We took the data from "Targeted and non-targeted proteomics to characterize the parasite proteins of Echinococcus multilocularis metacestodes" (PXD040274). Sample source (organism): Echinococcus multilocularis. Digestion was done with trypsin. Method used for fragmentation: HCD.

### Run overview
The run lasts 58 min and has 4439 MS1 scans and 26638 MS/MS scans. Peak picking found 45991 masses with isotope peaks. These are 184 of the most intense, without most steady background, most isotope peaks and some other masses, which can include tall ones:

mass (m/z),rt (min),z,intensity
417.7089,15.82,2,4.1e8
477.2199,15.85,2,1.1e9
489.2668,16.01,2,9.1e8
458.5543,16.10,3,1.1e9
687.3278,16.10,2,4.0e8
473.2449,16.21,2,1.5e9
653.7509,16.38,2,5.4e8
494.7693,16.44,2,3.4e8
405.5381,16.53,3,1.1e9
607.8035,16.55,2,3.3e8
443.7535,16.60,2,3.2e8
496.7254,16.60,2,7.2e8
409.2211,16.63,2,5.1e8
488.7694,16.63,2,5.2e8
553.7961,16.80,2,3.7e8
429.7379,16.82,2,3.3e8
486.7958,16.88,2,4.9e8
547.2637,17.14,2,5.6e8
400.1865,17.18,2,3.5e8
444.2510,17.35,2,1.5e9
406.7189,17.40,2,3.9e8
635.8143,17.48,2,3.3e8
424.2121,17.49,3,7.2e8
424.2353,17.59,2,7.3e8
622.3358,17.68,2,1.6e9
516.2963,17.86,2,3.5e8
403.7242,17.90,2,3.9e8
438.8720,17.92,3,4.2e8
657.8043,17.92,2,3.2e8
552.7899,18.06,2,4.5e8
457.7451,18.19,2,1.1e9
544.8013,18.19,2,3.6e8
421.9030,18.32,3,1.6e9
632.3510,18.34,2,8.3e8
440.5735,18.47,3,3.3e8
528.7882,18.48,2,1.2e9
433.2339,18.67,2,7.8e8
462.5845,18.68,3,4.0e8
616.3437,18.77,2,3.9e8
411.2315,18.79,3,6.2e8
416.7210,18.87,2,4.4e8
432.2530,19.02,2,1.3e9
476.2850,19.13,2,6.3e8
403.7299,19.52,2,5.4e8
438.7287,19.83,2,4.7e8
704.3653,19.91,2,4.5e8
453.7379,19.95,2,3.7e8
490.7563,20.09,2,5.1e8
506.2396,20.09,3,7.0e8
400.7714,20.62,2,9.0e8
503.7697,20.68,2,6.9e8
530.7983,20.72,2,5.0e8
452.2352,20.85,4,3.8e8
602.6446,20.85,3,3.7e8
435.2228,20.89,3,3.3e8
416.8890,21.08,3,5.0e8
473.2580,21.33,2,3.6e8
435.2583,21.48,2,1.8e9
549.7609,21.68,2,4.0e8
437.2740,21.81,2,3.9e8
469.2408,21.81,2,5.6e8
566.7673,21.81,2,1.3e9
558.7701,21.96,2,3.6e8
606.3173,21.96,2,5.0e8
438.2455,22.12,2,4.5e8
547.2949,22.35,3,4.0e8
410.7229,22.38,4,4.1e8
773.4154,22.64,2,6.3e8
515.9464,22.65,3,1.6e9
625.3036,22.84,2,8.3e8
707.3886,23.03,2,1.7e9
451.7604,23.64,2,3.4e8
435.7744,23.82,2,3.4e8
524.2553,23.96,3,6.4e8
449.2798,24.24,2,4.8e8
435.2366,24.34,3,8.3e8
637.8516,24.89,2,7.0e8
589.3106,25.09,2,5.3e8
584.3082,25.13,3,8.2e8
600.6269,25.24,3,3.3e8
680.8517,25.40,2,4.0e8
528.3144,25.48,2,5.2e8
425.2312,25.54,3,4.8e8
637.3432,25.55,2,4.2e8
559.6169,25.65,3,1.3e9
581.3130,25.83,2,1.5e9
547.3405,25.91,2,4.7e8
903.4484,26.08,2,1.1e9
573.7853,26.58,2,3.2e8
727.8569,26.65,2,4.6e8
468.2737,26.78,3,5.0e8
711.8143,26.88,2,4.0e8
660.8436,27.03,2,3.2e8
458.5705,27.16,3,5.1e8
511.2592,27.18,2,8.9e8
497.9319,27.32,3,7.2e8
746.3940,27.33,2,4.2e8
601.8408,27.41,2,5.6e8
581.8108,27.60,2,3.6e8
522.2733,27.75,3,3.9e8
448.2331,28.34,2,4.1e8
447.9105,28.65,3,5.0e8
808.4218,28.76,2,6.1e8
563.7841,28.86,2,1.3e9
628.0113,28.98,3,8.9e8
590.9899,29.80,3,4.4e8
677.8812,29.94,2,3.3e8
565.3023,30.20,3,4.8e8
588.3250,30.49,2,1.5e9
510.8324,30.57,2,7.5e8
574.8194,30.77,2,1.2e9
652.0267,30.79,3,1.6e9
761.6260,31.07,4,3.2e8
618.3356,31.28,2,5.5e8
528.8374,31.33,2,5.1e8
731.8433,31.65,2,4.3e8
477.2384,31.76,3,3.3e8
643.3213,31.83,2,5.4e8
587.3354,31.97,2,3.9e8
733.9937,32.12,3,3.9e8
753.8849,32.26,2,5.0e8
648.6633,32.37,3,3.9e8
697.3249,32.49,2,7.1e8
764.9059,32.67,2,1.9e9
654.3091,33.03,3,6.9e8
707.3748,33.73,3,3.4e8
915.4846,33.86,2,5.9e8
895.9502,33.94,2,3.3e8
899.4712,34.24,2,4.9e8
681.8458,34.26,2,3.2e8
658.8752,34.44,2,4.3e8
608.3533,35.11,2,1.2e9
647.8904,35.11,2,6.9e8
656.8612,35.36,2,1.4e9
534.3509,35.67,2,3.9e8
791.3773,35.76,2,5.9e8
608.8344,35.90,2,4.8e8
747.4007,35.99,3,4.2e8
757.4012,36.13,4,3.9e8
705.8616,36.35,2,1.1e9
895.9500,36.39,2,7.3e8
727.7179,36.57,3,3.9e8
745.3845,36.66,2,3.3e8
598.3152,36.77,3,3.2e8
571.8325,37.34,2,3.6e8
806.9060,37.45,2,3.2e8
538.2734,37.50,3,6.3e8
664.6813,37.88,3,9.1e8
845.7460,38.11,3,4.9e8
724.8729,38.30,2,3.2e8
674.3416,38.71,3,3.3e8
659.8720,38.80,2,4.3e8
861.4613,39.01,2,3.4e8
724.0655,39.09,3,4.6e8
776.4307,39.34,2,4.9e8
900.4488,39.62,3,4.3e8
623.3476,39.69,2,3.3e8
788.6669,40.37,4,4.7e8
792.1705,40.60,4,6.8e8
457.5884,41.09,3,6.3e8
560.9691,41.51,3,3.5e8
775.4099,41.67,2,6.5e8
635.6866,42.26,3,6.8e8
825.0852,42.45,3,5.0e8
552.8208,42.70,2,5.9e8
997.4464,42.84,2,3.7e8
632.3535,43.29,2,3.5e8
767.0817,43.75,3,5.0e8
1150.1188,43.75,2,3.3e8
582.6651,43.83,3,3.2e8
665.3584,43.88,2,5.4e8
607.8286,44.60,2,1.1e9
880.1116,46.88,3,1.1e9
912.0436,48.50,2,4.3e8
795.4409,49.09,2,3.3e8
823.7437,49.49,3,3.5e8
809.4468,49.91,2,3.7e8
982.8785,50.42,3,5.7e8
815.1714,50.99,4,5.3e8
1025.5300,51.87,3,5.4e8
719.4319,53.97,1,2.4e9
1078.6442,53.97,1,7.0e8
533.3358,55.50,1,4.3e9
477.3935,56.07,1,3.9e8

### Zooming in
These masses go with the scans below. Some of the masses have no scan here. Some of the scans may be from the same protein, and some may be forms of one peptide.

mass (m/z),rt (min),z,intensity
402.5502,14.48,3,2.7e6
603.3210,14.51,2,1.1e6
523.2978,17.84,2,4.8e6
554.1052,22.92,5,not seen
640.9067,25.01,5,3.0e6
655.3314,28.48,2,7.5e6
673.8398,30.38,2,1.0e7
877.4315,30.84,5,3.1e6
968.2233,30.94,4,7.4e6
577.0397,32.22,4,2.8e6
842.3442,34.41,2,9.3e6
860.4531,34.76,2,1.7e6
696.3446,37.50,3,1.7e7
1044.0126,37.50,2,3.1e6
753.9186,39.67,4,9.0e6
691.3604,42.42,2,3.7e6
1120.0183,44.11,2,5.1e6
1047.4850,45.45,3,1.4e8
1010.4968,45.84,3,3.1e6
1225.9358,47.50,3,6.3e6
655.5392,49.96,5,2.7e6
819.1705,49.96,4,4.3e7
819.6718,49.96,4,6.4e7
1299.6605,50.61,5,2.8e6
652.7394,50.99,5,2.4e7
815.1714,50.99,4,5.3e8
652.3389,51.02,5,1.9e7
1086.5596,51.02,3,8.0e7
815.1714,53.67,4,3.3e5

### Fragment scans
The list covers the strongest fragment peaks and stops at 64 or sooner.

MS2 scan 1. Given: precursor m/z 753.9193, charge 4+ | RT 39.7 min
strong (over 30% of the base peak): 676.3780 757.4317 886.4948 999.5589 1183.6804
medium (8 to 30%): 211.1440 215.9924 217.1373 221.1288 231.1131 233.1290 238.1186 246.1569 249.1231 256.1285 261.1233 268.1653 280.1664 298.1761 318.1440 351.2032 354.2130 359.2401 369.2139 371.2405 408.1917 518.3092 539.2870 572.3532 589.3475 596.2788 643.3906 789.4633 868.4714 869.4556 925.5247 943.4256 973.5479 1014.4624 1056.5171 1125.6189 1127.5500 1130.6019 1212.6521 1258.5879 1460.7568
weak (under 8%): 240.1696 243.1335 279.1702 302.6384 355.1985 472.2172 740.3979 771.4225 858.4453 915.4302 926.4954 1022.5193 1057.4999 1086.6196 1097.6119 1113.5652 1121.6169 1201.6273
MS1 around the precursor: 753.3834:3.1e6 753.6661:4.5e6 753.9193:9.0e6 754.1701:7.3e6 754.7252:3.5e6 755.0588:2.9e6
Ion assignments:
  371.2405 y3 +PVR
  518.3092 y4 +F
  589.3475 y5 +A
  676.3780 y6 +S
  789.4633 y7 +I
  973.5479 y9 +SP
  1086.6196 y10 +L
  1183.6804 y11 +P
  249.1231 b2 +FT
  1460.7568 b14
  354.2130 y3-17
  231.1131 b2-18
  318.1440 b3-18
  221.1288 a2
  238.1186 int(SPA-18)
  256.1285 int(SPA)
  268.1653 int(PAV)
  280.1664 int(PLS-18)
  298.1761 int(PLS)
  355.1985 int(SPAV)
  369.2139 int(PGLT)
Putative IDs:
1) FTSPAVSPPRPSHVPGLTPLSPISAFPVR isolated at M+1 (90%)
Source protein: Dihydrolipoyllysine-residue succinyltransferase component of 2-oxoglutarate dehydrogenase complex, mitochondrial (EmuJ_000851500, A0A068YCB5)

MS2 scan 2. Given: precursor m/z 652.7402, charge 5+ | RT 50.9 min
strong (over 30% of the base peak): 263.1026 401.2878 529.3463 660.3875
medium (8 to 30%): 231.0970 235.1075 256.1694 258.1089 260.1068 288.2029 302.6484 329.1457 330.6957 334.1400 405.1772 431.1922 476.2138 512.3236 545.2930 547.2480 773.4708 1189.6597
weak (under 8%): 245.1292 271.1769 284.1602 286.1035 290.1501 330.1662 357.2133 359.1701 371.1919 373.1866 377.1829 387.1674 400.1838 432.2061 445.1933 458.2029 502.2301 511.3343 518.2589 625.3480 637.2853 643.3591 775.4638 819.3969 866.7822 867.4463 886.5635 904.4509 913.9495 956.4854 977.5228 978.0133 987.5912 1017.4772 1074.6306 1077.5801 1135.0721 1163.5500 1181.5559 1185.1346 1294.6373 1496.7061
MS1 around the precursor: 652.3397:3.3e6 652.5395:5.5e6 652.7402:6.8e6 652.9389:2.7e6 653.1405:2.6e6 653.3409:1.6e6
Ion assignments:
  288.2029 y2 +LR
  401.2878 y3 +L
  529.3463 y4 +Q
  660.3875 y5 +M
  330.6957 y5(2+)
  773.4708 y6 +I
  886.5635 y7 +L
  987.5912 y8 +T
  1074.6306 y9 +S
  1189.6597 y10 +D
  977.5228 y16(2+)
  1077.5801 y18(2+) +SI
  290.1501 b3 +AAF
  405.1772 b4 +D
  476.2138 b5 +A
  547.2480 b6 +A
  271.1769 y2-17
  511.3343 y4-18
  512.3236 y4-17
  643.3591 y5-17
  387.1674 b4-18
  458.2029 b5-18
  377.1829 a4
  231.0970 int(TE)
  235.1075 int(FD-28)
  258.1089 int(DAA)
  260.1068 int(MQ)
  263.1026 int(FD)
  330.1662 int(TEV)
  334.1400 int(AFD)
  357.2133 int(IKD)
  371.1919 int(DAAI)
  432.2061 int(KDST)
  445.1933 int(TEVD)
Putative IDs:
1) AAFDAAITEVDSIKDETYKDSTLIMQLLR isolated at M+2 (99%)
Source protein: 14-3-3 protein homolog 2 (Q8MM75)

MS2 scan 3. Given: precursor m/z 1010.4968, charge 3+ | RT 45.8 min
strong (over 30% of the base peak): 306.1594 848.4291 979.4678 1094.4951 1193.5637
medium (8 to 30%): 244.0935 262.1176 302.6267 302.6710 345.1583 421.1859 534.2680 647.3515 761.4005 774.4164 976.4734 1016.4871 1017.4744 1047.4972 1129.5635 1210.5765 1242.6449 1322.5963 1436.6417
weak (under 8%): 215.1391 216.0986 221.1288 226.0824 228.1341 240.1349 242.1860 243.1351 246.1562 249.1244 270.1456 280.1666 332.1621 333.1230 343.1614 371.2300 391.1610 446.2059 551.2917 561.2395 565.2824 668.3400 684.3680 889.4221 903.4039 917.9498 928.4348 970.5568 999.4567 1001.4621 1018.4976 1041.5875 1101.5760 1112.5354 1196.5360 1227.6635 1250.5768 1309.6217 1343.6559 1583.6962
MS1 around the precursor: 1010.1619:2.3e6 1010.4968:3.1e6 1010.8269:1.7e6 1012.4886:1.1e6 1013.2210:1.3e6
Ion assignments:
  306.1594 y2 +MR
  421.1859 y3 +D
  534.2680 y4 +I
  647.3515 y5 +L
  761.4005 y6 +N
  848.4291 y7 +S
  979.4678 y8 +M
  1094.4951 y9 +D
  1193.5637 y10 +V
  1322.5963 y11 +E
  1436.6417 y12 +N
  1583.6962 y13 +F
  242.1860 b2 +LK
  371.2300 b3 +E
  684.3680 b6 +AQN
  1016.4871 b9 +TC(cam)A
  1129.5635 b10 +I
  565.2824 b10(2+)
  1242.6449 b11 +L
  917.9498 b16(2+)
  999.4567 b9-17
  1112.5354 b10-17
  1101.5760 a10
  215.1391 int(LT)
  216.0986 int(NT)
  221.1288 int(TF-28)
  226.0824 int(NE-18)
  228.1341 int(NL)
  244.0935 int(NE)
  249.1244 int(TF)
  262.1176 int(FN)
  333.1230 int(TC(cam)A)
  343.1614 int(NEV)
  345.1583 int(C(cam)AI)
  391.1610 int(FNE)
  446.2059 int(TC(cam)AI)
Putative IDs:
1) LKEAQNTC(cam)AILTTFNEVDMSNLIDMR isolated at M+2 (99%)
Source protein: Dihydrolipoyllysine-residue succinyltransferase component of 2-oxoglutarate dehydrogenase complex, mitochondrial (EmuJ_000851500, A0A068YCB5)

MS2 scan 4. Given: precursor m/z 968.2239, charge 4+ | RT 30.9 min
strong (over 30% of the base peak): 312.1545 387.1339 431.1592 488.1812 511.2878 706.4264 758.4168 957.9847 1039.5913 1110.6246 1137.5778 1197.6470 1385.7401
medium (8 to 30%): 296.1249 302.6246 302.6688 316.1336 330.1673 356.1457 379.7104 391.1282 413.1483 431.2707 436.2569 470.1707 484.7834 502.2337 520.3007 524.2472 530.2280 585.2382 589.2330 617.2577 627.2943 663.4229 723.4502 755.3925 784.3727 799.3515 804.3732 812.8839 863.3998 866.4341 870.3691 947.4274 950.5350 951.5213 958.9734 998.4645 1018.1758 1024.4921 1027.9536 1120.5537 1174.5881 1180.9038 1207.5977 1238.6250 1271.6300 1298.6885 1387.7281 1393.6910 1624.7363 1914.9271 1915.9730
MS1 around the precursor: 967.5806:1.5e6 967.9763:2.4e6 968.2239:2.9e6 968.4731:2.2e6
Ion assignments:
  431.2707 y3 +QKR
  758.4168 y6 +PTE
  379.7104 y6(2+)
  436.2569 y7(2+) +L
  484.7834 y8(2+) +P
  1039.5913 y9 +A
  520.3007 y9(2+)
  1110.6246 y10 +A
  1197.6470 y11 +S
  1298.6885 y12 +T
  1385.7401 y13 +S
  1914.9271 y18
  957.9847 y18(2+)
  330.1673 b3 +EVT
  950.5350 y8-18
  951.5213 y8-17
  511.2878 y9-18(2+)
  312.1545 b3-18
  316.1336 int(PMS)
  356.1457 int(PEE)
  387.1339 int(PC(cam)E)
  391.1282 int(C(cam)ET)
  431.1592 int(PMSD)
  488.1812 int(TPC(cam)E)
  530.2280 int(PMSDV)
  585.2382 int(PC(cam)ETP)
  617.2577 int(PMSDVS)
Putative IDs:
1) EVTPC(cam)ETPPSTKPEESALPMSDVSTSAAPLPTEQKR isolated at M+2 (90%)
Source protein: Dihydrolipoyllysine-residue succinyltransferase component of 2-oxoglutarate dehydrogenase complex, mitochondrial (EmuJ_000851500, A0A068YCB5)

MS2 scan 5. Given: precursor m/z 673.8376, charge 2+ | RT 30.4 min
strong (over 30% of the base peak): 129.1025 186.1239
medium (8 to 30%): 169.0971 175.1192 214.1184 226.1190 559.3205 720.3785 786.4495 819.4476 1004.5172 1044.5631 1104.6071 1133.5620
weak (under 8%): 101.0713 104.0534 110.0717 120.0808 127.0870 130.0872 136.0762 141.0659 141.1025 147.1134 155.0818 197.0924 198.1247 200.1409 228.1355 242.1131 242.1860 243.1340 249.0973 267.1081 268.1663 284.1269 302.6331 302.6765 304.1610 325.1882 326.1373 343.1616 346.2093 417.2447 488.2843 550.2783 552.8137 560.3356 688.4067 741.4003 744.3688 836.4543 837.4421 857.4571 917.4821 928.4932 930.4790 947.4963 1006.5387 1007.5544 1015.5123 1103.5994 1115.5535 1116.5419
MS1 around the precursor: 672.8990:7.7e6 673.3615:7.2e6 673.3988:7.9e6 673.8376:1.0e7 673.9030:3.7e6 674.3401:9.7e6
Ion assignments:
  175.1192 y1 +R
  304.1610 y2 +E
  417.2447 y3 +I
  488.2843 y4 +A
  559.3205 y5 +A
  786.4495 y7 +NL
  917.4821 y8 +M
  1004.5172 y9 +S
  1133.5620 y10 +E
  214.1184 b2 +NV
  343.1616 b3 +E
  1115.5535 y10-18
  1116.5419 y10-17
  197.0924 b2-17
  326.1373 b3-17
  186.1239 a2
  104.0534 imm. M
Putative IDs:
1) NVESMNLAAIER (99%)
Source protein: Dihydrolipoyllysine-residue succinyltransferase component of 2-oxoglutarate dehydrogenase complex, mitochondrial (EmuJ_000851500, A0A068YCB5)

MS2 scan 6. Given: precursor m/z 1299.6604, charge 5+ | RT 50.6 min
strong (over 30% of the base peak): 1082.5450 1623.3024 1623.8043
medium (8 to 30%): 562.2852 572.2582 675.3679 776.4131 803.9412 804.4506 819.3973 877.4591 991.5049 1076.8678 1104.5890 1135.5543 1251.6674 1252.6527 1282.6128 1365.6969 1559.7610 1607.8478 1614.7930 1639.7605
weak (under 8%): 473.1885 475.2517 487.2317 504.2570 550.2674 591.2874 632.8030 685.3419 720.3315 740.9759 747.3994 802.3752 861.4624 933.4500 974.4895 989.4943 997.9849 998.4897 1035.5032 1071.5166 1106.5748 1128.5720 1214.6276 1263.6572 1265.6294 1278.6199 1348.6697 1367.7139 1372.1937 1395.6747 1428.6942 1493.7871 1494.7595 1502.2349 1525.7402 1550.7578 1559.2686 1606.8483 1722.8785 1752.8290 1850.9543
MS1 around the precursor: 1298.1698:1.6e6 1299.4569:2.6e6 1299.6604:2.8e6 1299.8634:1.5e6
Ion assignments: none made
Putative IDs: no confident match

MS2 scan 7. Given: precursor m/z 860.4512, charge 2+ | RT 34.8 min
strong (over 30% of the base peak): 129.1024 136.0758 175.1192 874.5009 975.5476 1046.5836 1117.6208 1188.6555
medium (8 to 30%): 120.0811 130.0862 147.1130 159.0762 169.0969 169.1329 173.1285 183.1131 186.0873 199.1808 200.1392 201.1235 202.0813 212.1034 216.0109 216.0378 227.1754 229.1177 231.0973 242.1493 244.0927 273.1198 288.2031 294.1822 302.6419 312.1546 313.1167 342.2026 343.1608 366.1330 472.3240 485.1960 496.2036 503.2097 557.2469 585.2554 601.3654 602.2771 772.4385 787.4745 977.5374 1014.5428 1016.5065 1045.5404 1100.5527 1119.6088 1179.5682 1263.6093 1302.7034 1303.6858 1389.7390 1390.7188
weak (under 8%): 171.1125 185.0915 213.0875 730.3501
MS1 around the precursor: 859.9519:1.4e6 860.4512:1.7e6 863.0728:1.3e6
Ion assignments:
  175.1192 y1 +R
  288.2031 y2 +L
  472.3240 y4 +AL
  601.3654 y5 +E
  787.4745 y7 +SV
  874.5009 y8 +S
  975.5476 y9 +T
  1046.5836 y10 +A
  1117.6208 y11 +A
  1188.6555 y12 +A
  1302.7034 y13 +N
  1389.7390 y14 +S
  201.1235 b2 +VT
  602.2771 b6
  183.1131 b2-18
  312.1546 b3-18
  585.2554 b6-17
  173.1285 a2
  186.0873 int(NA)
  199.1808 int(LL-28)
  202.0813 int(SN)
  213.0875 int(TE-18)
  227.1754 int(LL)
  229.1177 int(VE)
  231.0973 int(TE)
  273.1198 int(SNA)
Putative IDs:
1) VTESNAAATSSVEALLR isolated at M+1 (99%)
Source protein: glutamate synthase (NADH) (A0A068Y3C2)

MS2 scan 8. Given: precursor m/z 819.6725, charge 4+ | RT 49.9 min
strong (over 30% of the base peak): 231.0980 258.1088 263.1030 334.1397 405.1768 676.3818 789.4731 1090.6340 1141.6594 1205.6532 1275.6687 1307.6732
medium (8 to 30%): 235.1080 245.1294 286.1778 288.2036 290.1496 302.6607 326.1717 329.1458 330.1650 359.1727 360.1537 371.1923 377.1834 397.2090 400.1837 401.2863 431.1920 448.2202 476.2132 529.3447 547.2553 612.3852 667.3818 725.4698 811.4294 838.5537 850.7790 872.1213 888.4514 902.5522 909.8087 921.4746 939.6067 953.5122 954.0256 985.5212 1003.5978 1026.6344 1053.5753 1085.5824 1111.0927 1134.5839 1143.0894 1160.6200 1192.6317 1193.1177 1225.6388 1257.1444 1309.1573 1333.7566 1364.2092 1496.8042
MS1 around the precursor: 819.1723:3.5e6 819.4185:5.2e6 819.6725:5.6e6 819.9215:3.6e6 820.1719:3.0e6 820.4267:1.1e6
Ion assignments:
  288.2036 y2 +LR
  401.2863 y3 +L
  529.3447 y4 +Q
  676.3818 y5 +M(ox)
  789.4731 y6 +I
  902.5522 y7 +L
  1003.5978 y8 +T
  1090.6340 y9 +S
  1205.6532 y10 +D
  1333.7566 y11 +K
  667.3818 y11(2+)
  1496.8042 y12 +Y
  921.4746 y15(2+) +DET
  985.5212 y16(2+) +K
  1085.5824 y18(2+) +SI
  1143.0894 y19(2+) +D
  1192.6317 y20(2+) +V
  1257.1444 y21(2+) +E
  1307.6732 y22(2+) +T
  872.1213 y22(3+)
  1364.2092 y23(2+) +I
  909.8087 y23(3+)
  290.1496 b3 +AAF
  405.1768 b4 +D
  476.2132 b5 +A
  547.2553 b6 +A
  612.3852 y5-64
  725.4698 y6-64
  838.5537 y7-64
  939.6067 y8-64
  1026.6344 y9-64
  1141.6594 y10-64
  1053.5753 y18-64(2+)
  1111.0927 y19-64(2+)
  1134.5839 y19-17(2+)
  1160.6200 y20-64(2+)
  1275.6687 y22-64(2+)
  377.1834 a4
  448.2202 a5
  231.0980 int(TE)
  235.1080 int(FD-28)
  258.1088 int(DAA)
  263.1030 int(FD)
  286.1778 int(AIT)
  330.1650 int(TEV)
  334.1397 int(AFD)
  371.1923 int(DAAI)
Putative IDs:
1) AAFDAAITEVDSIKDETYKDSTLIM(ox)QLLR isolated at M+2 (99%)
Source protein: 14-3-3 protein homolog 2 (Q8MM75)

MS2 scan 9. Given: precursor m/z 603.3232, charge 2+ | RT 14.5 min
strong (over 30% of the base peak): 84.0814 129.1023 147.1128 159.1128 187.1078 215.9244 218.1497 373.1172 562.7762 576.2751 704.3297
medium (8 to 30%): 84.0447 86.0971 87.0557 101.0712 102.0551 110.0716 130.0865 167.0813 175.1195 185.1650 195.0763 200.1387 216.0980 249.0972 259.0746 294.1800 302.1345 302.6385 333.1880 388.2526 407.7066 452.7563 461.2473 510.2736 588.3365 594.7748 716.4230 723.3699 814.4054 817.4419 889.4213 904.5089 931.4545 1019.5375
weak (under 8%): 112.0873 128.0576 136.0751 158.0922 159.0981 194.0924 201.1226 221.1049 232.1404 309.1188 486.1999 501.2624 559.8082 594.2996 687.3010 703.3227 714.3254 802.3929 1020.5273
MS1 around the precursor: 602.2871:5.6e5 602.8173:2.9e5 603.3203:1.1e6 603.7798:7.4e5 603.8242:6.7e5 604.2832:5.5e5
Ion assignments:
  147.1128 y1 +K
  218.1497 y2 +A
  388.2526 y4 +AV
  588.3365 y6 +AE
  716.4230 y7 +K
  904.5089 y9 +ST
  452.7563 y9(2+)
  1019.5375 y10 +D
  510.2736 y10(2+)
  559.8082 y11(2+) +V
  187.1078 b2 +SV
  302.1345 b3 +D
  889.4213 b9
  129.1023 y1-18
  130.0865 y1-17
  200.1387 y2-18
  201.1226 y2-17
  501.2624 y10-18(2+)
  159.1128 a2
  84.0447 imm. E-18
  84.0814 imm. K-17
  102.0551 imm. E
Putative IDs:
1) SVDSTKAEAVAK (99%)
Source protein: small monomeric GTPase (EmuJ_000944700, A0A068YEL9)

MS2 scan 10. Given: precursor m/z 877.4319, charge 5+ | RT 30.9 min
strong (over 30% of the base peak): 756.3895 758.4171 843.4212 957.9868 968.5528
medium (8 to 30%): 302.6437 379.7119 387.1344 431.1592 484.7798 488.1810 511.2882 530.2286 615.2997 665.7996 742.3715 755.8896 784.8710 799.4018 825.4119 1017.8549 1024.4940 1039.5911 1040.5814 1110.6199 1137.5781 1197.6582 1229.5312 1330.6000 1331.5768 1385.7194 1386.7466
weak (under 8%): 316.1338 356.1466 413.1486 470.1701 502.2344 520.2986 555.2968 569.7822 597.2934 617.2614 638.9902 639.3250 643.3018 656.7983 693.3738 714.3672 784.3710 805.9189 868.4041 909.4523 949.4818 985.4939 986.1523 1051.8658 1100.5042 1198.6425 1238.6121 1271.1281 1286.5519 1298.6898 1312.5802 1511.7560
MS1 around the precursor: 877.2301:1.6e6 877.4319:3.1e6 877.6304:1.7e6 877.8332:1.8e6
Ion assignments:
  758.4171 y6
  379.7119 y6(2+)
  968.5528 y8 +PL
  484.7798 y8(2+)
  1039.5911 y9 +A
  520.2986 y9(2+)
  1110.6199 y10 +A
  1197.6582 y11 +S
  693.3738 y13(2+) +ST
  909.4523 y17(2+)
  957.9868 y18(2+) +P
  638.9902 y18(3+)
  1271.1281 y24(2+)
  985.4939 y28(3+)
  1017.8549 y29(3+) +P
  643.3018 b5
  742.3715 b6 +V
  843.4212 b7 +T
  1100.5042 b9 +PC(cam)
  1330.6000 b11 +ET
  665.7996 b11(2+)
  511.2882 y9-18(2+)
  825.4119 b7-18
  1312.5802 b11-18
  656.7983 b11-18(2+)
  316.1338 int(PMS)
  356.1466 int(PEE)
  387.1344 int(PC(cam)E)
  431.1592 int(PMSD)
  488.1810 int(TPC(cam)E)
  530.2286 int(PMSDV)
  617.2614 int(PMSDVS)
  639.3250 y18(3+) M+1
Putative IDs:
1) IDEREVTPC(cam)ETPPSTKPEESALPMSDVSTSAAPLPTEQKR isolated at M+2 (90%)
Source protein: Dihydrolipoyllysine-residue succinyltransferase component of 2-oxoglutarate dehydrogenase complex, mitochondrial (EmuJ_000851500, A0A068YCB5)

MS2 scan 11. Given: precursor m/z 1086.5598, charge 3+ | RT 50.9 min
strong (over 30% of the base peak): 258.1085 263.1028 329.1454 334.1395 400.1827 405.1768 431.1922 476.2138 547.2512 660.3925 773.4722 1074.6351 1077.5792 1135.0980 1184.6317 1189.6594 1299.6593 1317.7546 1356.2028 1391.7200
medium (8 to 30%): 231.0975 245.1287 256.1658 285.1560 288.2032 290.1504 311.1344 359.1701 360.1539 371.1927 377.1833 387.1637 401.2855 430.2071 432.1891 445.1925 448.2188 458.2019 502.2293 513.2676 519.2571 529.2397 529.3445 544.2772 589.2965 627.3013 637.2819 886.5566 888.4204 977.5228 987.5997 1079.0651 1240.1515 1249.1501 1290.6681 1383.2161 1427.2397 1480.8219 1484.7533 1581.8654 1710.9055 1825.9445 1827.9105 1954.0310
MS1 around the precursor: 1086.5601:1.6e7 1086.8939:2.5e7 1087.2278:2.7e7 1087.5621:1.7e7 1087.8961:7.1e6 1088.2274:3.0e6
Ion assignments:
  288.2032 y2 +LR
  401.2855 y3 +L
  529.3445 y4 +Q
  660.3925 y5 +M
  773.4722 y6 +I
  886.5566 y7 +L
  987.5997 y8 +T
  1074.6351 y9 +S
  1189.6594 y10 +D
  1317.7546 y11 +K
  1480.8219 y12 +Y
  1581.8654 y13 +T
  1710.9055 y14 +E
  1825.9445 y15 +D
  1954.0310 y16 +K
  977.5228 y16(2+)
  1077.5792 y18(2+) +SI
  1135.0980 y19(2+) +D
  1184.6317 y20(2+) +V
  1249.1501 y21(2+) +E
  1356.2028 y23(2+) +IT
  1391.7200 y24(2+) +A
  1427.2397 y25(2+) +A
  1484.7533 y26(2+) +D
  290.1504 b3 +AAF
  405.1768 b4 +D
  476.2138 b5 +A
  547.2512 b6 +A
  1299.6593 b24(2+)
  1240.1515 y21-18(2+)
  1290.6681 y22-18(2+)
  1383.2161 y24-17(2+)
  387.1637 b4-18
  458.2019 b5-18
  529.2397 b6-18
  377.1833 a4
  448.2188 a5
  519.2571 a6
  231.0975 int(TE)
  256.1658 int(AAI)
  258.1085 int(DAA)
  263.1028 int(FD)
  334.1395 int(AFD)
  371.1927 int(DAAI)
  445.1925 int(TEVD)
Putative IDs:
1) AAFDAAITEVDSIKDETYKDSTLIMQLLR (99%)
Source protein: 14-3-3 protein homolog 2 (Q8MM75)

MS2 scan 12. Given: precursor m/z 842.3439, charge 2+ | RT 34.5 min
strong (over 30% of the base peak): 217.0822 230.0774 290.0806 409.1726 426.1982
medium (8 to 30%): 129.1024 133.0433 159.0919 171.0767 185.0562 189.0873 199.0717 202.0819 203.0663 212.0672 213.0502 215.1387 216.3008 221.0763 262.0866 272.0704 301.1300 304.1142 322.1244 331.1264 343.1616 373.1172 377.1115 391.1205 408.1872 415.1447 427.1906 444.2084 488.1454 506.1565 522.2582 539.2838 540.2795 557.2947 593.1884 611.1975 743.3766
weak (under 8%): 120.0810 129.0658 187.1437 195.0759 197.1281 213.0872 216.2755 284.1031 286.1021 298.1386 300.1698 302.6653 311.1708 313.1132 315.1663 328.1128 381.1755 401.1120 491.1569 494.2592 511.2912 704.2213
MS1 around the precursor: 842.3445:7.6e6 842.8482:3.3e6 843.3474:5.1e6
Ion assignments:
  221.0763 y2 +DS
  322.1244 y3 +T
  611.1975 y5 +C(cam)E
  230.0774 b2 +DN
  343.1616 b3 +L
  444.2084 b4 +T
  557.2947 b5 +L
  743.3766 b6 +W
  203.0663 y2-18
  304.1142 y3-18
  593.1884 y5-18
  212.0672 b2-18
  213.0502 b2-17
  426.1982 b4-18
  539.2838 b5-18
  202.0819 a2
  315.1663 a3
  187.1437 int(LT-28)
  189.0873 int(SE-28)
  197.1281 int(LT-18)
  199.0717 int(SE-18)
  215.1387 int(LT)
  217.0822 int(SE)
  262.0866 int(EC(cam)-28)
  272.0704 int(EC(cam)-18)
  290.0806 int(EC(cam))
  300.1698 int(LW)
  301.1300 int(WN)
  313.1132 int(NSE-18)
  331.1264 int(NSE)
  377.1115 int(SEC(cam))
  491.1569 int(NSEC(cam))
  506.1565 int(SEC(cam)E)
  133.0433 imm. C(cam)
  159.0919 imm. W
Putative IDs:
1) DNLTLWNSEC(cam)ETDS (99%)
Source protein: 14-3-3 protein homolog 2 (Q8MM75)

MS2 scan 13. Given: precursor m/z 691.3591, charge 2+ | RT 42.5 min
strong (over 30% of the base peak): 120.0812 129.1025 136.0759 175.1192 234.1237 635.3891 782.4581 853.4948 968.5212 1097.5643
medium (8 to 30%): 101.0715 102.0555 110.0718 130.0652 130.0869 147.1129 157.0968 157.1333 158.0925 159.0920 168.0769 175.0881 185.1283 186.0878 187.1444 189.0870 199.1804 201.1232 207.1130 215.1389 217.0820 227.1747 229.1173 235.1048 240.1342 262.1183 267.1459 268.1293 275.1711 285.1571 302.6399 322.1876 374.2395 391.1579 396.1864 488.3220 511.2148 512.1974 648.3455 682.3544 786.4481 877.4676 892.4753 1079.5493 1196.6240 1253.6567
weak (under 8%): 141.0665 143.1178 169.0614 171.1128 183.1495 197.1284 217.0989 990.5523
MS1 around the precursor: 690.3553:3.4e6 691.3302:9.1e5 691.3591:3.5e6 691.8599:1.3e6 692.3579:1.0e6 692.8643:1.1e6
Ion assignments:
  175.1192 y1 +R
  488.3220 y4 +TLV
  635.3891 y5 +F
  782.4581 y6 +F
  853.4948 y7 +A
  968.5212 y8 +D
  1097.5643 y9 +E
  1196.6240 y10 +V
  1253.6567 y11 +G
  186.0878 b2 +QG
  285.1571 b3 +V
  1079.5493 y9-18
  168.0769 b2-18
  169.0614 b2-17
  267.1459 b3-18
  268.1293 b3-17
  396.1864 b4-18
  511.2148 b5-18
  512.1974 b5-17
  101.0715 a1
  158.0925 a2
  682.3544 prec-18(2+)
  129.1025 int(GV-28)
  157.0968 int(GV)
  187.1444 int(TL-28)
  197.1284 int(TL-18)
  201.1232 int(VE-28)
  215.1389 int(TL)
  229.1173 int(VE)
  102.0555 imm. E
  120.0812 imm. F
Putative IDs:
1) QGVEDAFFTLVR (99%)
Source protein: small monomeric GTPase (EmuJ_000944700, A0A068YEL9)

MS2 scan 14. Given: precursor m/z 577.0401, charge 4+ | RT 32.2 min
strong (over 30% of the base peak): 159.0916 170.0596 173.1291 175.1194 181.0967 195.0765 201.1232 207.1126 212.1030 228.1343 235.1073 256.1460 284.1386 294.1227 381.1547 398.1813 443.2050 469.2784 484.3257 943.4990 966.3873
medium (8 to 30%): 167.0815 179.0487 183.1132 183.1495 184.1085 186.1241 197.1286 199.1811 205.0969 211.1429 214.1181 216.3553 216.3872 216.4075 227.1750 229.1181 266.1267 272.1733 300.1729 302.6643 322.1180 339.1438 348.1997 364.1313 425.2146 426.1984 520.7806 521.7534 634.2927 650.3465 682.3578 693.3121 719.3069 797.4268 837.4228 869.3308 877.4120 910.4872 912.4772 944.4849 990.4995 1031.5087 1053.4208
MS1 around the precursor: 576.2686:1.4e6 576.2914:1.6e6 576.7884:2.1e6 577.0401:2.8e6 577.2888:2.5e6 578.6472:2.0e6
Ion assignments: none made
Putative IDs: no confident match

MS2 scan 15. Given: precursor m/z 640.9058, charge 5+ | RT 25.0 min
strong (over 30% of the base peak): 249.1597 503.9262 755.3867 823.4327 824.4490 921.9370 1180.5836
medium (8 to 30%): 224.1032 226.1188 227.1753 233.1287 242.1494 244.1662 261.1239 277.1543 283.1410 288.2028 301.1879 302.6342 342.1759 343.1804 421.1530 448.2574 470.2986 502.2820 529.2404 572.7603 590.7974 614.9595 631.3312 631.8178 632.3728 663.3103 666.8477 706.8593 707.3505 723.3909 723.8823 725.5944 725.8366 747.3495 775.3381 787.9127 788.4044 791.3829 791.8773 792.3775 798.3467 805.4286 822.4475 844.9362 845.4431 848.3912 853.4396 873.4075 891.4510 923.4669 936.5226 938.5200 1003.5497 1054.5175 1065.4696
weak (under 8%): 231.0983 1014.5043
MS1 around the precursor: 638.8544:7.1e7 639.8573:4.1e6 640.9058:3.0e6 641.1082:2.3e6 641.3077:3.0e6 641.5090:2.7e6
Ion assignments:
  244.1662 y2 +PK
  301.1879 y3 +G
  448.2574 y4 +F
  632.3728 y6 +AL
  1180.5836 y10
  590.7974 y10(2+)
  791.8773 y13(2+) +C(cam)NK
  873.4075 y14(2+) +Y
  921.9370 y15(2+) +P
  614.9595 y15(3+)
  1014.5043 y17(2+) +GK
  792.3775 y13(2+) M+1
Putative IDs:
1) TLSPGQHAEHDGKPYC(cam)NKPC(cam)YQALFGPK (90%)
Source protein: Cysteine rich protein 1 (A0A068Y999)

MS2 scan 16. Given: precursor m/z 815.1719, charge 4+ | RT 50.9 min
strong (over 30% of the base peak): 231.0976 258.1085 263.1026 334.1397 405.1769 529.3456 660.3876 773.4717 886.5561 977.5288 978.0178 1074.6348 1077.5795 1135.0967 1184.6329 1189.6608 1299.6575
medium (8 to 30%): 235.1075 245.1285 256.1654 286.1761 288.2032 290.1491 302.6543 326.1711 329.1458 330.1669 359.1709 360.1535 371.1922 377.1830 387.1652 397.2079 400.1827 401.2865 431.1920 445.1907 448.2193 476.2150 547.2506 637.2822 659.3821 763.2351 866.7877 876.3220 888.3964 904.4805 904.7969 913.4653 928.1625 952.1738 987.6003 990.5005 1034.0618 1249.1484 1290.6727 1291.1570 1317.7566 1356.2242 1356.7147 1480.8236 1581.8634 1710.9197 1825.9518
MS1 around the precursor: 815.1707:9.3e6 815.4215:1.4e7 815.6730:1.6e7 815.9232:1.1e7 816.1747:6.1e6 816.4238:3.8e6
The same neutral mass as scan 11, at another charge and at about the same time. Recurring here: scan 11's y14, y15, y16(2+), y18(2+), y19(2+), y20(2+), y21(2+) and y23(2+).
Ion assignments:
  288.2032 y2 +LR
  401.2865 y3 +L
  529.3456 y4 +Q
  660.3876 y5 +M
  773.4717 y6 +I
  886.5561 y7 +L
  987.6003 y8 +T
  1074.6348 y9 +S
  1189.6608 y10 +D
  1317.7566 y11 +K
  659.3821 y11(2+)
  1480.8236 y12 +Y
  1581.8634 y13 +T
  1710.9197 y14 +E
  1825.9518 y15 +D
  913.4653 y15(2+)
  977.5288 y16(2+) +K
  1034.0618 y17(2+) +I
  1077.5795 y18(2+) +S
  1135.0967 y19(2+) +D
  1184.6329 y20(2+) +V
  1249.1484 y21(2+) +E
  866.7877 y22(3+) +T
  1356.2242 y23(2+) +I
  904.4805 y23(3+)
  928.1625 y24(3+) +A
  290.1491 b3 +AAF
  405.1769 b4 +D
  476.2150 b5 +A
  547.2506 b6 +A
  1299.6575 b24(2+)
  1290.6727 y22-18(2+)
  387.1652 b4-18
  377.1830 a4
  448.2193 a5
  231.0976 int(TE)
  235.1075 int(FD-28)
  256.1654 int(AAI)
  258.1085 int(DAA)
  263.1026 int(FD)
  286.1761 int(AIT)
  330.1669 int(TEV)
  334.1397 int(AFD)
  371.1922 int(DAAI)
  445.1907 int(TEVD)
  1356.7147 y23(2+) M+1
Putative IDs:
1) AAFDAAITEVDSIKDETYKDSTLIMQLLR (99%)
Source protein: 14-3-3 protein homolog 2 (Q8MM75)

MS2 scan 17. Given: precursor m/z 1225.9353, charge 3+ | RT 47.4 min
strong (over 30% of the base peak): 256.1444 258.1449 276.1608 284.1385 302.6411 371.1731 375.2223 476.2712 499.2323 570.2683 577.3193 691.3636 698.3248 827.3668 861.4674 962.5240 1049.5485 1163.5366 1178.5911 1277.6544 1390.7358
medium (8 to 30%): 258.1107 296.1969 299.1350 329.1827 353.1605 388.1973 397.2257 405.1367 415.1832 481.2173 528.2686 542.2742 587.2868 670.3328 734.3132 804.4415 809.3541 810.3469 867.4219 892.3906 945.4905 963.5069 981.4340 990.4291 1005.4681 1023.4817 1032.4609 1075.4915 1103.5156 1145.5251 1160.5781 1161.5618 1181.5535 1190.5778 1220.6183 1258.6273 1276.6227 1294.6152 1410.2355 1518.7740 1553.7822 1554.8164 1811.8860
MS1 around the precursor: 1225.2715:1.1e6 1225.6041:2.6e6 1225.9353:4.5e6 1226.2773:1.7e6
Ion assignments: none made
Putative IDs: unknown

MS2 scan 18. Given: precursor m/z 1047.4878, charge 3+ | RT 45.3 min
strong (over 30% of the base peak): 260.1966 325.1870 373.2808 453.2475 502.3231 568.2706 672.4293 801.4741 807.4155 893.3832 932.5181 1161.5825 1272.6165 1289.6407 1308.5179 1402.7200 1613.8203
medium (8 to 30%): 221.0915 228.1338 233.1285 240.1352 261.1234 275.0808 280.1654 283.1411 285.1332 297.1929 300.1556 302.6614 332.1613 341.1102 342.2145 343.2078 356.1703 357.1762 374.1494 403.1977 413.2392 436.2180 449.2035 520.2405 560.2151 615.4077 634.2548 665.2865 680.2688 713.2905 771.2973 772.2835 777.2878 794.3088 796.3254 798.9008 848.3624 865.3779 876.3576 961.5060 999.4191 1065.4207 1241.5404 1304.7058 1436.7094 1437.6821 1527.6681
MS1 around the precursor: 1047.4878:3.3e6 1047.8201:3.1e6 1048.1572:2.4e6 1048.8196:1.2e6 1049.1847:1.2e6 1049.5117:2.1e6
Ion assignments: none made
Putative IDs: not identified
Several fragments fit a peptide of similar m/z: YGLDAC(cam)NVGDEGGFAPNIQDNMEGLELLK, charge 3, m/z 1047.15; its peaks: b2 221.0915, y2 260.1966, y3 373.2808, b4 449.2035, y4 502.3231, b5 520.2405, y5 615.4077, y6 672.4293, b6 680.2688, b7 794.3088, y7 801.4741, b8 893.3832, y8 932.5181, y10 1161.5825, y11 1289.6407, b13 1308.5179, y12 1402.7200, y14 1613.8203

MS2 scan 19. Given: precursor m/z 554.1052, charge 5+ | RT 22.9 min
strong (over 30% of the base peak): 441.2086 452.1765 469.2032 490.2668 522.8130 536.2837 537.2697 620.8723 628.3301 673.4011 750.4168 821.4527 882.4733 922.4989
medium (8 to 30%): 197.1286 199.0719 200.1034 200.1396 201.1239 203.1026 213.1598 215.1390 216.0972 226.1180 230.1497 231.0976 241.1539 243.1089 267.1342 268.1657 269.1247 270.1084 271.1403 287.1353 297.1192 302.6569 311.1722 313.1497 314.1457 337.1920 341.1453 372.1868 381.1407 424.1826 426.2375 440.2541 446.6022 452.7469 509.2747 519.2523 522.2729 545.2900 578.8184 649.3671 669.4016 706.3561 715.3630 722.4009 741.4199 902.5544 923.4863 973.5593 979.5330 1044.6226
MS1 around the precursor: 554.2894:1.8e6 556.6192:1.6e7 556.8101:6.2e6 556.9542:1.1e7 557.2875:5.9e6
Ion assignments: none made
Putative IDs: not identified

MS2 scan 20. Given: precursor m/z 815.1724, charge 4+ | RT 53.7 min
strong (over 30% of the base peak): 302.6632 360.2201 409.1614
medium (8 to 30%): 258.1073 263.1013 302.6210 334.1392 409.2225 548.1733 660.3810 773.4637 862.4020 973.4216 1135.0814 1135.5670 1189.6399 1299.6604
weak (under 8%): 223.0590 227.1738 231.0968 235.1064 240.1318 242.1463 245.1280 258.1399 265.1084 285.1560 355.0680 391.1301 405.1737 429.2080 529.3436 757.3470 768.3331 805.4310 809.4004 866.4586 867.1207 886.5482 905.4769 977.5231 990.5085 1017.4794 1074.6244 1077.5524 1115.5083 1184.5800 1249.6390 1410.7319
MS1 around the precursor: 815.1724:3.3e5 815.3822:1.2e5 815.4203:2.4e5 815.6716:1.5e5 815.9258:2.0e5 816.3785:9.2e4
The same precursor as scan 16, but 3 min later. Shared peaks include scan 16's b4, y4, y5, y6, y7, y9 and y19(2+).
Ion assignments:
  529.3436 y4
  660.3810 y5 +M
  773.4637 y6 +I
  886.5482 y7 +L
  1074.6244 y9 +ST
  1135.0814 y19(2+)
  405.1737 b4
Putative IDs:
1) AAFDAAITEVDSIKDETYKDSTLIMQLLR (90%)
Source protein: 14-3-3 protein homolog 2 (Q8MM75)

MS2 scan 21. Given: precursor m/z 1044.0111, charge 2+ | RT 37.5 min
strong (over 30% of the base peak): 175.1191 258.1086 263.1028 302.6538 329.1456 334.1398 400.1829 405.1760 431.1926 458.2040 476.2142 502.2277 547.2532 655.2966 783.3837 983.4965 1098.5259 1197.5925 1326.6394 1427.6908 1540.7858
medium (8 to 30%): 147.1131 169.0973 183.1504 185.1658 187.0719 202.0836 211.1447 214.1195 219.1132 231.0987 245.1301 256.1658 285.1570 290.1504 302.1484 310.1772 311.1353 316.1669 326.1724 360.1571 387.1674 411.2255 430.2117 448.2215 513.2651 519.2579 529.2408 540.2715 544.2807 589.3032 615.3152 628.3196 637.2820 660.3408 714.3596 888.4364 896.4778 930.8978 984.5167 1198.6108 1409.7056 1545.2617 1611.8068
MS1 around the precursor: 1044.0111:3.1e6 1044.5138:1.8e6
Relative to scan 11, this peptide measures about 1170.65 Da lighter. Shared peaks include that scan's b3, b4, b5 and b6. Shifted by that mass: scan 11's y12 to 310.1772 (y2 here), y13 to 411.2255 (y3 here), y15 to 655.2966 (y5 here), y16 to 783.3837 (y6 here).
Ion assignments:
  147.1131 y1 +K
  310.1772 y2 +Y
  411.2255 y3 +T
  540.2715 y4 +E
  655.2966 y5 +D
  783.3837 y6 +K
  896.4778 y7 +I
  983.4965 y8 +S
  1098.5259 y9 +D
  1197.5925 y10 +V
  1326.6394 y11 +E
  1427.6908 y12 +T
  714.3596 y12(2+)
  1540.7858 y13 +I
  1611.8068 y14 +A
  290.1504 b3 +AAF
  405.1760 b4 +D
  476.2142 b5 +A
  547.2532 b6 +A
  660.3408 b7 +I
  637.2820 y5-18
  1409.7056 y12-18
  387.1674 b4-18
  458.2040 b5-18
  529.2408 b6-18
  448.2215 a5
  519.2579 a6
  187.0719 int(DA)
  219.1132 int(AF)
  231.0987 int(TE)
  256.1658 int(AAI)
  258.1086 int(DAA)
  263.1028 int(FD)
  334.1398 int(AFD)
Putative IDs:
1) AAFDAAITEVDSIKDETYK (99%)
Source protein: 14-3-3 protein homolog 2 (Q8MM75)

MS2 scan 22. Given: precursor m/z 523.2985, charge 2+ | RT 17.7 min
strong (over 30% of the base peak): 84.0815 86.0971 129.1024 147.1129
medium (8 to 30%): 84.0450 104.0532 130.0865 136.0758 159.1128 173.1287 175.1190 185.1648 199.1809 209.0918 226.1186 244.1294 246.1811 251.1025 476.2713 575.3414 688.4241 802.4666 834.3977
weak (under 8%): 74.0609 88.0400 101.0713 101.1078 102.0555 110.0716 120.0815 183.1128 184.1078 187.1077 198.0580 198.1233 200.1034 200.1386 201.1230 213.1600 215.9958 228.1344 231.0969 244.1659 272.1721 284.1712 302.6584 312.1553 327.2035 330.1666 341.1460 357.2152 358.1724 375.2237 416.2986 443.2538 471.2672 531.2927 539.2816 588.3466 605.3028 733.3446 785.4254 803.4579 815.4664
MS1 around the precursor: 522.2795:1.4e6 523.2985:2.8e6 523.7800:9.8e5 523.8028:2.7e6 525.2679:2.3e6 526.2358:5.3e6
Ion assignments:
  147.1129 y1 +K
  246.1811 y2 +V
  375.2237 y3 +E
  476.2713 y4 +T
  575.3414 y5 +V
  688.4241 y6 +L
  802.4666 y7 +N
  244.1294 b2 +DK
  358.1724 b3 +N
  129.1024 y1-18
  130.0865 y1-17
  357.2152 y3-18
  226.1186 b2-18
  341.1460 b3-17
  88.0400 a1
  312.1553 int(VTE-18)
  327.2035 int(NLV)
  330.1666 int(VTE)
  74.0609 imm. T
  84.0450 imm. E-18
  84.0815 imm. K-17
  86.0971 imm. L/I
  101.1078 imm. K
  102.0555 imm. E
Putative IDs:
1) DKNLVTEVK (99%)
Source protein: Cathepsin L-like proteinase (EmCLP2, Q0WYD7)

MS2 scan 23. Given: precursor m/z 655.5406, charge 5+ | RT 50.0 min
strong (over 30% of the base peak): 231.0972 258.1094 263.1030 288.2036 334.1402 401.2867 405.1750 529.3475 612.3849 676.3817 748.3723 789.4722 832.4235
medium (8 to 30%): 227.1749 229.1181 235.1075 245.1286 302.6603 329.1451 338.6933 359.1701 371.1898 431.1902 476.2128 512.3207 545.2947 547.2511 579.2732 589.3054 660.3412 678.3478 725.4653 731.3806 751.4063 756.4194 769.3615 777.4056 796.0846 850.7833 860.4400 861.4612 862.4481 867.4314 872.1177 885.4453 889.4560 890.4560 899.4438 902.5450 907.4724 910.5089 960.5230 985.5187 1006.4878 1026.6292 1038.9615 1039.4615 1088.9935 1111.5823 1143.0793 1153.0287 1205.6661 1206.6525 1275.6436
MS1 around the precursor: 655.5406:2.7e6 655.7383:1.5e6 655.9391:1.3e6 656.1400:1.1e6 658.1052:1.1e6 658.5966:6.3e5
Against scan 20, this peptide measures about 16.01 Da heavier. Shared peaks include scan 20's b4 and y4. Shifted by that mass, divided by the ion's charge: scan 20's y5 to 676.3817, y6 to 789.4722, y7 to 902.5450, y19(2+) to 1143.0793.
Ion assignments:
  288.2036 y2 +LR
  401.2867 y3 +L
  529.3475 y4 +Q
  676.3817 y5 +M(ox)
  338.6933 y5(2+)
  789.4722 y6 +I
  902.5450 y7 +L
  1205.6661 y10 +DST
  985.5187 y16(2+)
  1143.0793 y19(2+) +DSI
  872.1177 y22(3+) +TEV
  405.1750 b4
  476.2128 b5 +A
  547.2511 b6 +A
  660.3412 b7 +I
  512.3207 y4-17
  612.3849 y5-64
  725.4653 y6-64
  1026.6292 y9-64
  258.1094 int(DAA)
  334.1402 int(AFD)
  371.1898 int(DAAI)
Putative IDs:
1) AAFDAAITEVDSIKDETYKDSTLIM(ox)QLLR (90%)
Source protein: 14-3-3 protein homolog 2 (Q8MM75)

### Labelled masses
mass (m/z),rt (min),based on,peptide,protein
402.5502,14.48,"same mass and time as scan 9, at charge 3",SVDSTKAEAVAK,small monomeric GTPase (A0A068YEL9)
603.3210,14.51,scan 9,SVDSTKAEAVAK,small monomeric GTPase (A0A068YEL9)
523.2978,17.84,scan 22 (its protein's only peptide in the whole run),DKNLVTEVK,EmCLP2 (rests on one peptide)
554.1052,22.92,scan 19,unassigned,-
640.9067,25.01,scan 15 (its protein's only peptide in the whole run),TLSPGQHAEHDGKPYC(cam)NKPC(cam)YQALFGPK,Cysteine rich protein 1 (A0A068Y999) (rests on one peptide)
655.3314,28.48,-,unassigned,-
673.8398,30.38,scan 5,NVESMNLAAIER,"Dihydrolipoyllysine-residue succinyltransferase component of 2-oxoglutarate dehydrogenase complex, mitochondrial (A0A068YCB5)"
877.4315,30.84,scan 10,IDEREVTPC(cam)ETPPSTKPEESALPMSDVSTSAAPLPTEQKR isolated at M+2,"Dihydrolipoyllysine-residue succinyltransferase component of 2-oxoglutarate dehydrogenase complex, mitochondrial (A0A068YCB5)"
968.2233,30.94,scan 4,EVTPC(cam)ETPPSTKPEESALPMSDVSTSAAPLPTEQKR isolated at M+2,"Dihydrolipoyllysine-residue succinyltransferase component of 2-oxoglutarate dehydrogenase complex, mitochondrial (A0A068YCB5)"
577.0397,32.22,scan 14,unassigned,-
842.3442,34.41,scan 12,DNLTLWNSEC(cam)ETDS,14-3-3 protein homolog 2 (Q8MM75)
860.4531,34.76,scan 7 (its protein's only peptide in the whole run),VTESNAAATSSVEALLR isolated at M+1,glutamate synthase (NADH) (A0A068Y3C2) (rests on one peptide)
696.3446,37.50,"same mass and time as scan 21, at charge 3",AAFDAAITEVDSIKDETYK,14-3-3 protein homolog 2 (Q8MM75)
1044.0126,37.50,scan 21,AAFDAAITEVDSIKDETYK,14-3-3 protein homolog 2 (Q8MM75)
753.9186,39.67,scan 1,FTSPAVSPPRPSHVPGLTPLSPISAFPVR isolated at M+1,"Dihydrolipoyllysine-residue succinyltransferase component of 2-oxoglutarate dehydrogenase complex, mitochondrial (A0A068YCB5)"
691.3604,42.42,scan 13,QGVEDAFFTLVR,small monomeric GTPase (A0A068YEL9)
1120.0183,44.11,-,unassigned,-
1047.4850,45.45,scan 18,unassigned,-
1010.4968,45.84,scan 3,LKEAQNTC(cam)AILTTFNEVDMSNLIDMR isolated at M+2,"Dihydrolipoyllysine-residue succinyltransferase component of 2-oxoglutarate dehydrogenase complex, mitochondrial (A0A068YCB5)"
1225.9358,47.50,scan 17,unassigned,-
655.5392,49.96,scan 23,AAFDAAITEVDSIKDETYKDSTLIM(ox)QLLR,14-3-3 protein homolog 2 (Q8MM75)
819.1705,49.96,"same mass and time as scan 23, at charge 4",AAFDAAITEVDSIKDETYKDSTLIM(ox)QLLR,14-3-3 protein homolog 2 (Q8MM75)
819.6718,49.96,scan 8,AAFDAAITEVDSIKDETYKDSTLIM(ox)QLLR isolated at M+2,14-3-3 protein homolog 2 (Q8MM75)
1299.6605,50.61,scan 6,unassigned,-
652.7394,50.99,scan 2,AAFDAAITEVDSIKDETYKDSTLIMQLLR isolated at M+2,14-3-3 protein homolog 2 (Q8MM75)
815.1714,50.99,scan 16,AAFDAAITEVDSIKDETYKDSTLIMQLLR,14-3-3 protein homolog 2 (Q8MM75)
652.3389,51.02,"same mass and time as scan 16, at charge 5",AAFDAAITEVDSIKDETYKDSTLIMQLLR,14-3-3 protein homolog 2 (Q8MM75)
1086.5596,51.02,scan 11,AAFDAAITEVDSIKDETYKDSTLIMQLLR,14-3-3 protein homolog 2 (Q8MM75)
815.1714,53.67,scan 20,AAFDAAITEVDSIKDETYKDSTLIMQLLR,14-3-3 protein homolog 2 (Q8MM75)

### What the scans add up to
- Scans 1, 3, 4, 5 and 10: 5 peptides of Dihydrolipoyllysine-residue succinyltransferase component of 2-oxoglutarate dehydrogenase complex, mitochondrial (EmuJ_000851500, A0A068YCB5). These scans cover residues 123-162, 169-197, 217-242 and 311-322 of its 430 residues.
- Scans 2, 8, 11, 12, 16, 20, 21 and 23: 3 peptides of 14-3-3 protein homolog 2 (Q8MM75). These scans cover residues 206-248 of its 248 residues.
- Scans 9 and 13: 2 peptides of small monomeric GTPase (EmuJ_000944700, A0A068YEL9). These scans cover residues 124-135 and 150-161 of its 318 residues.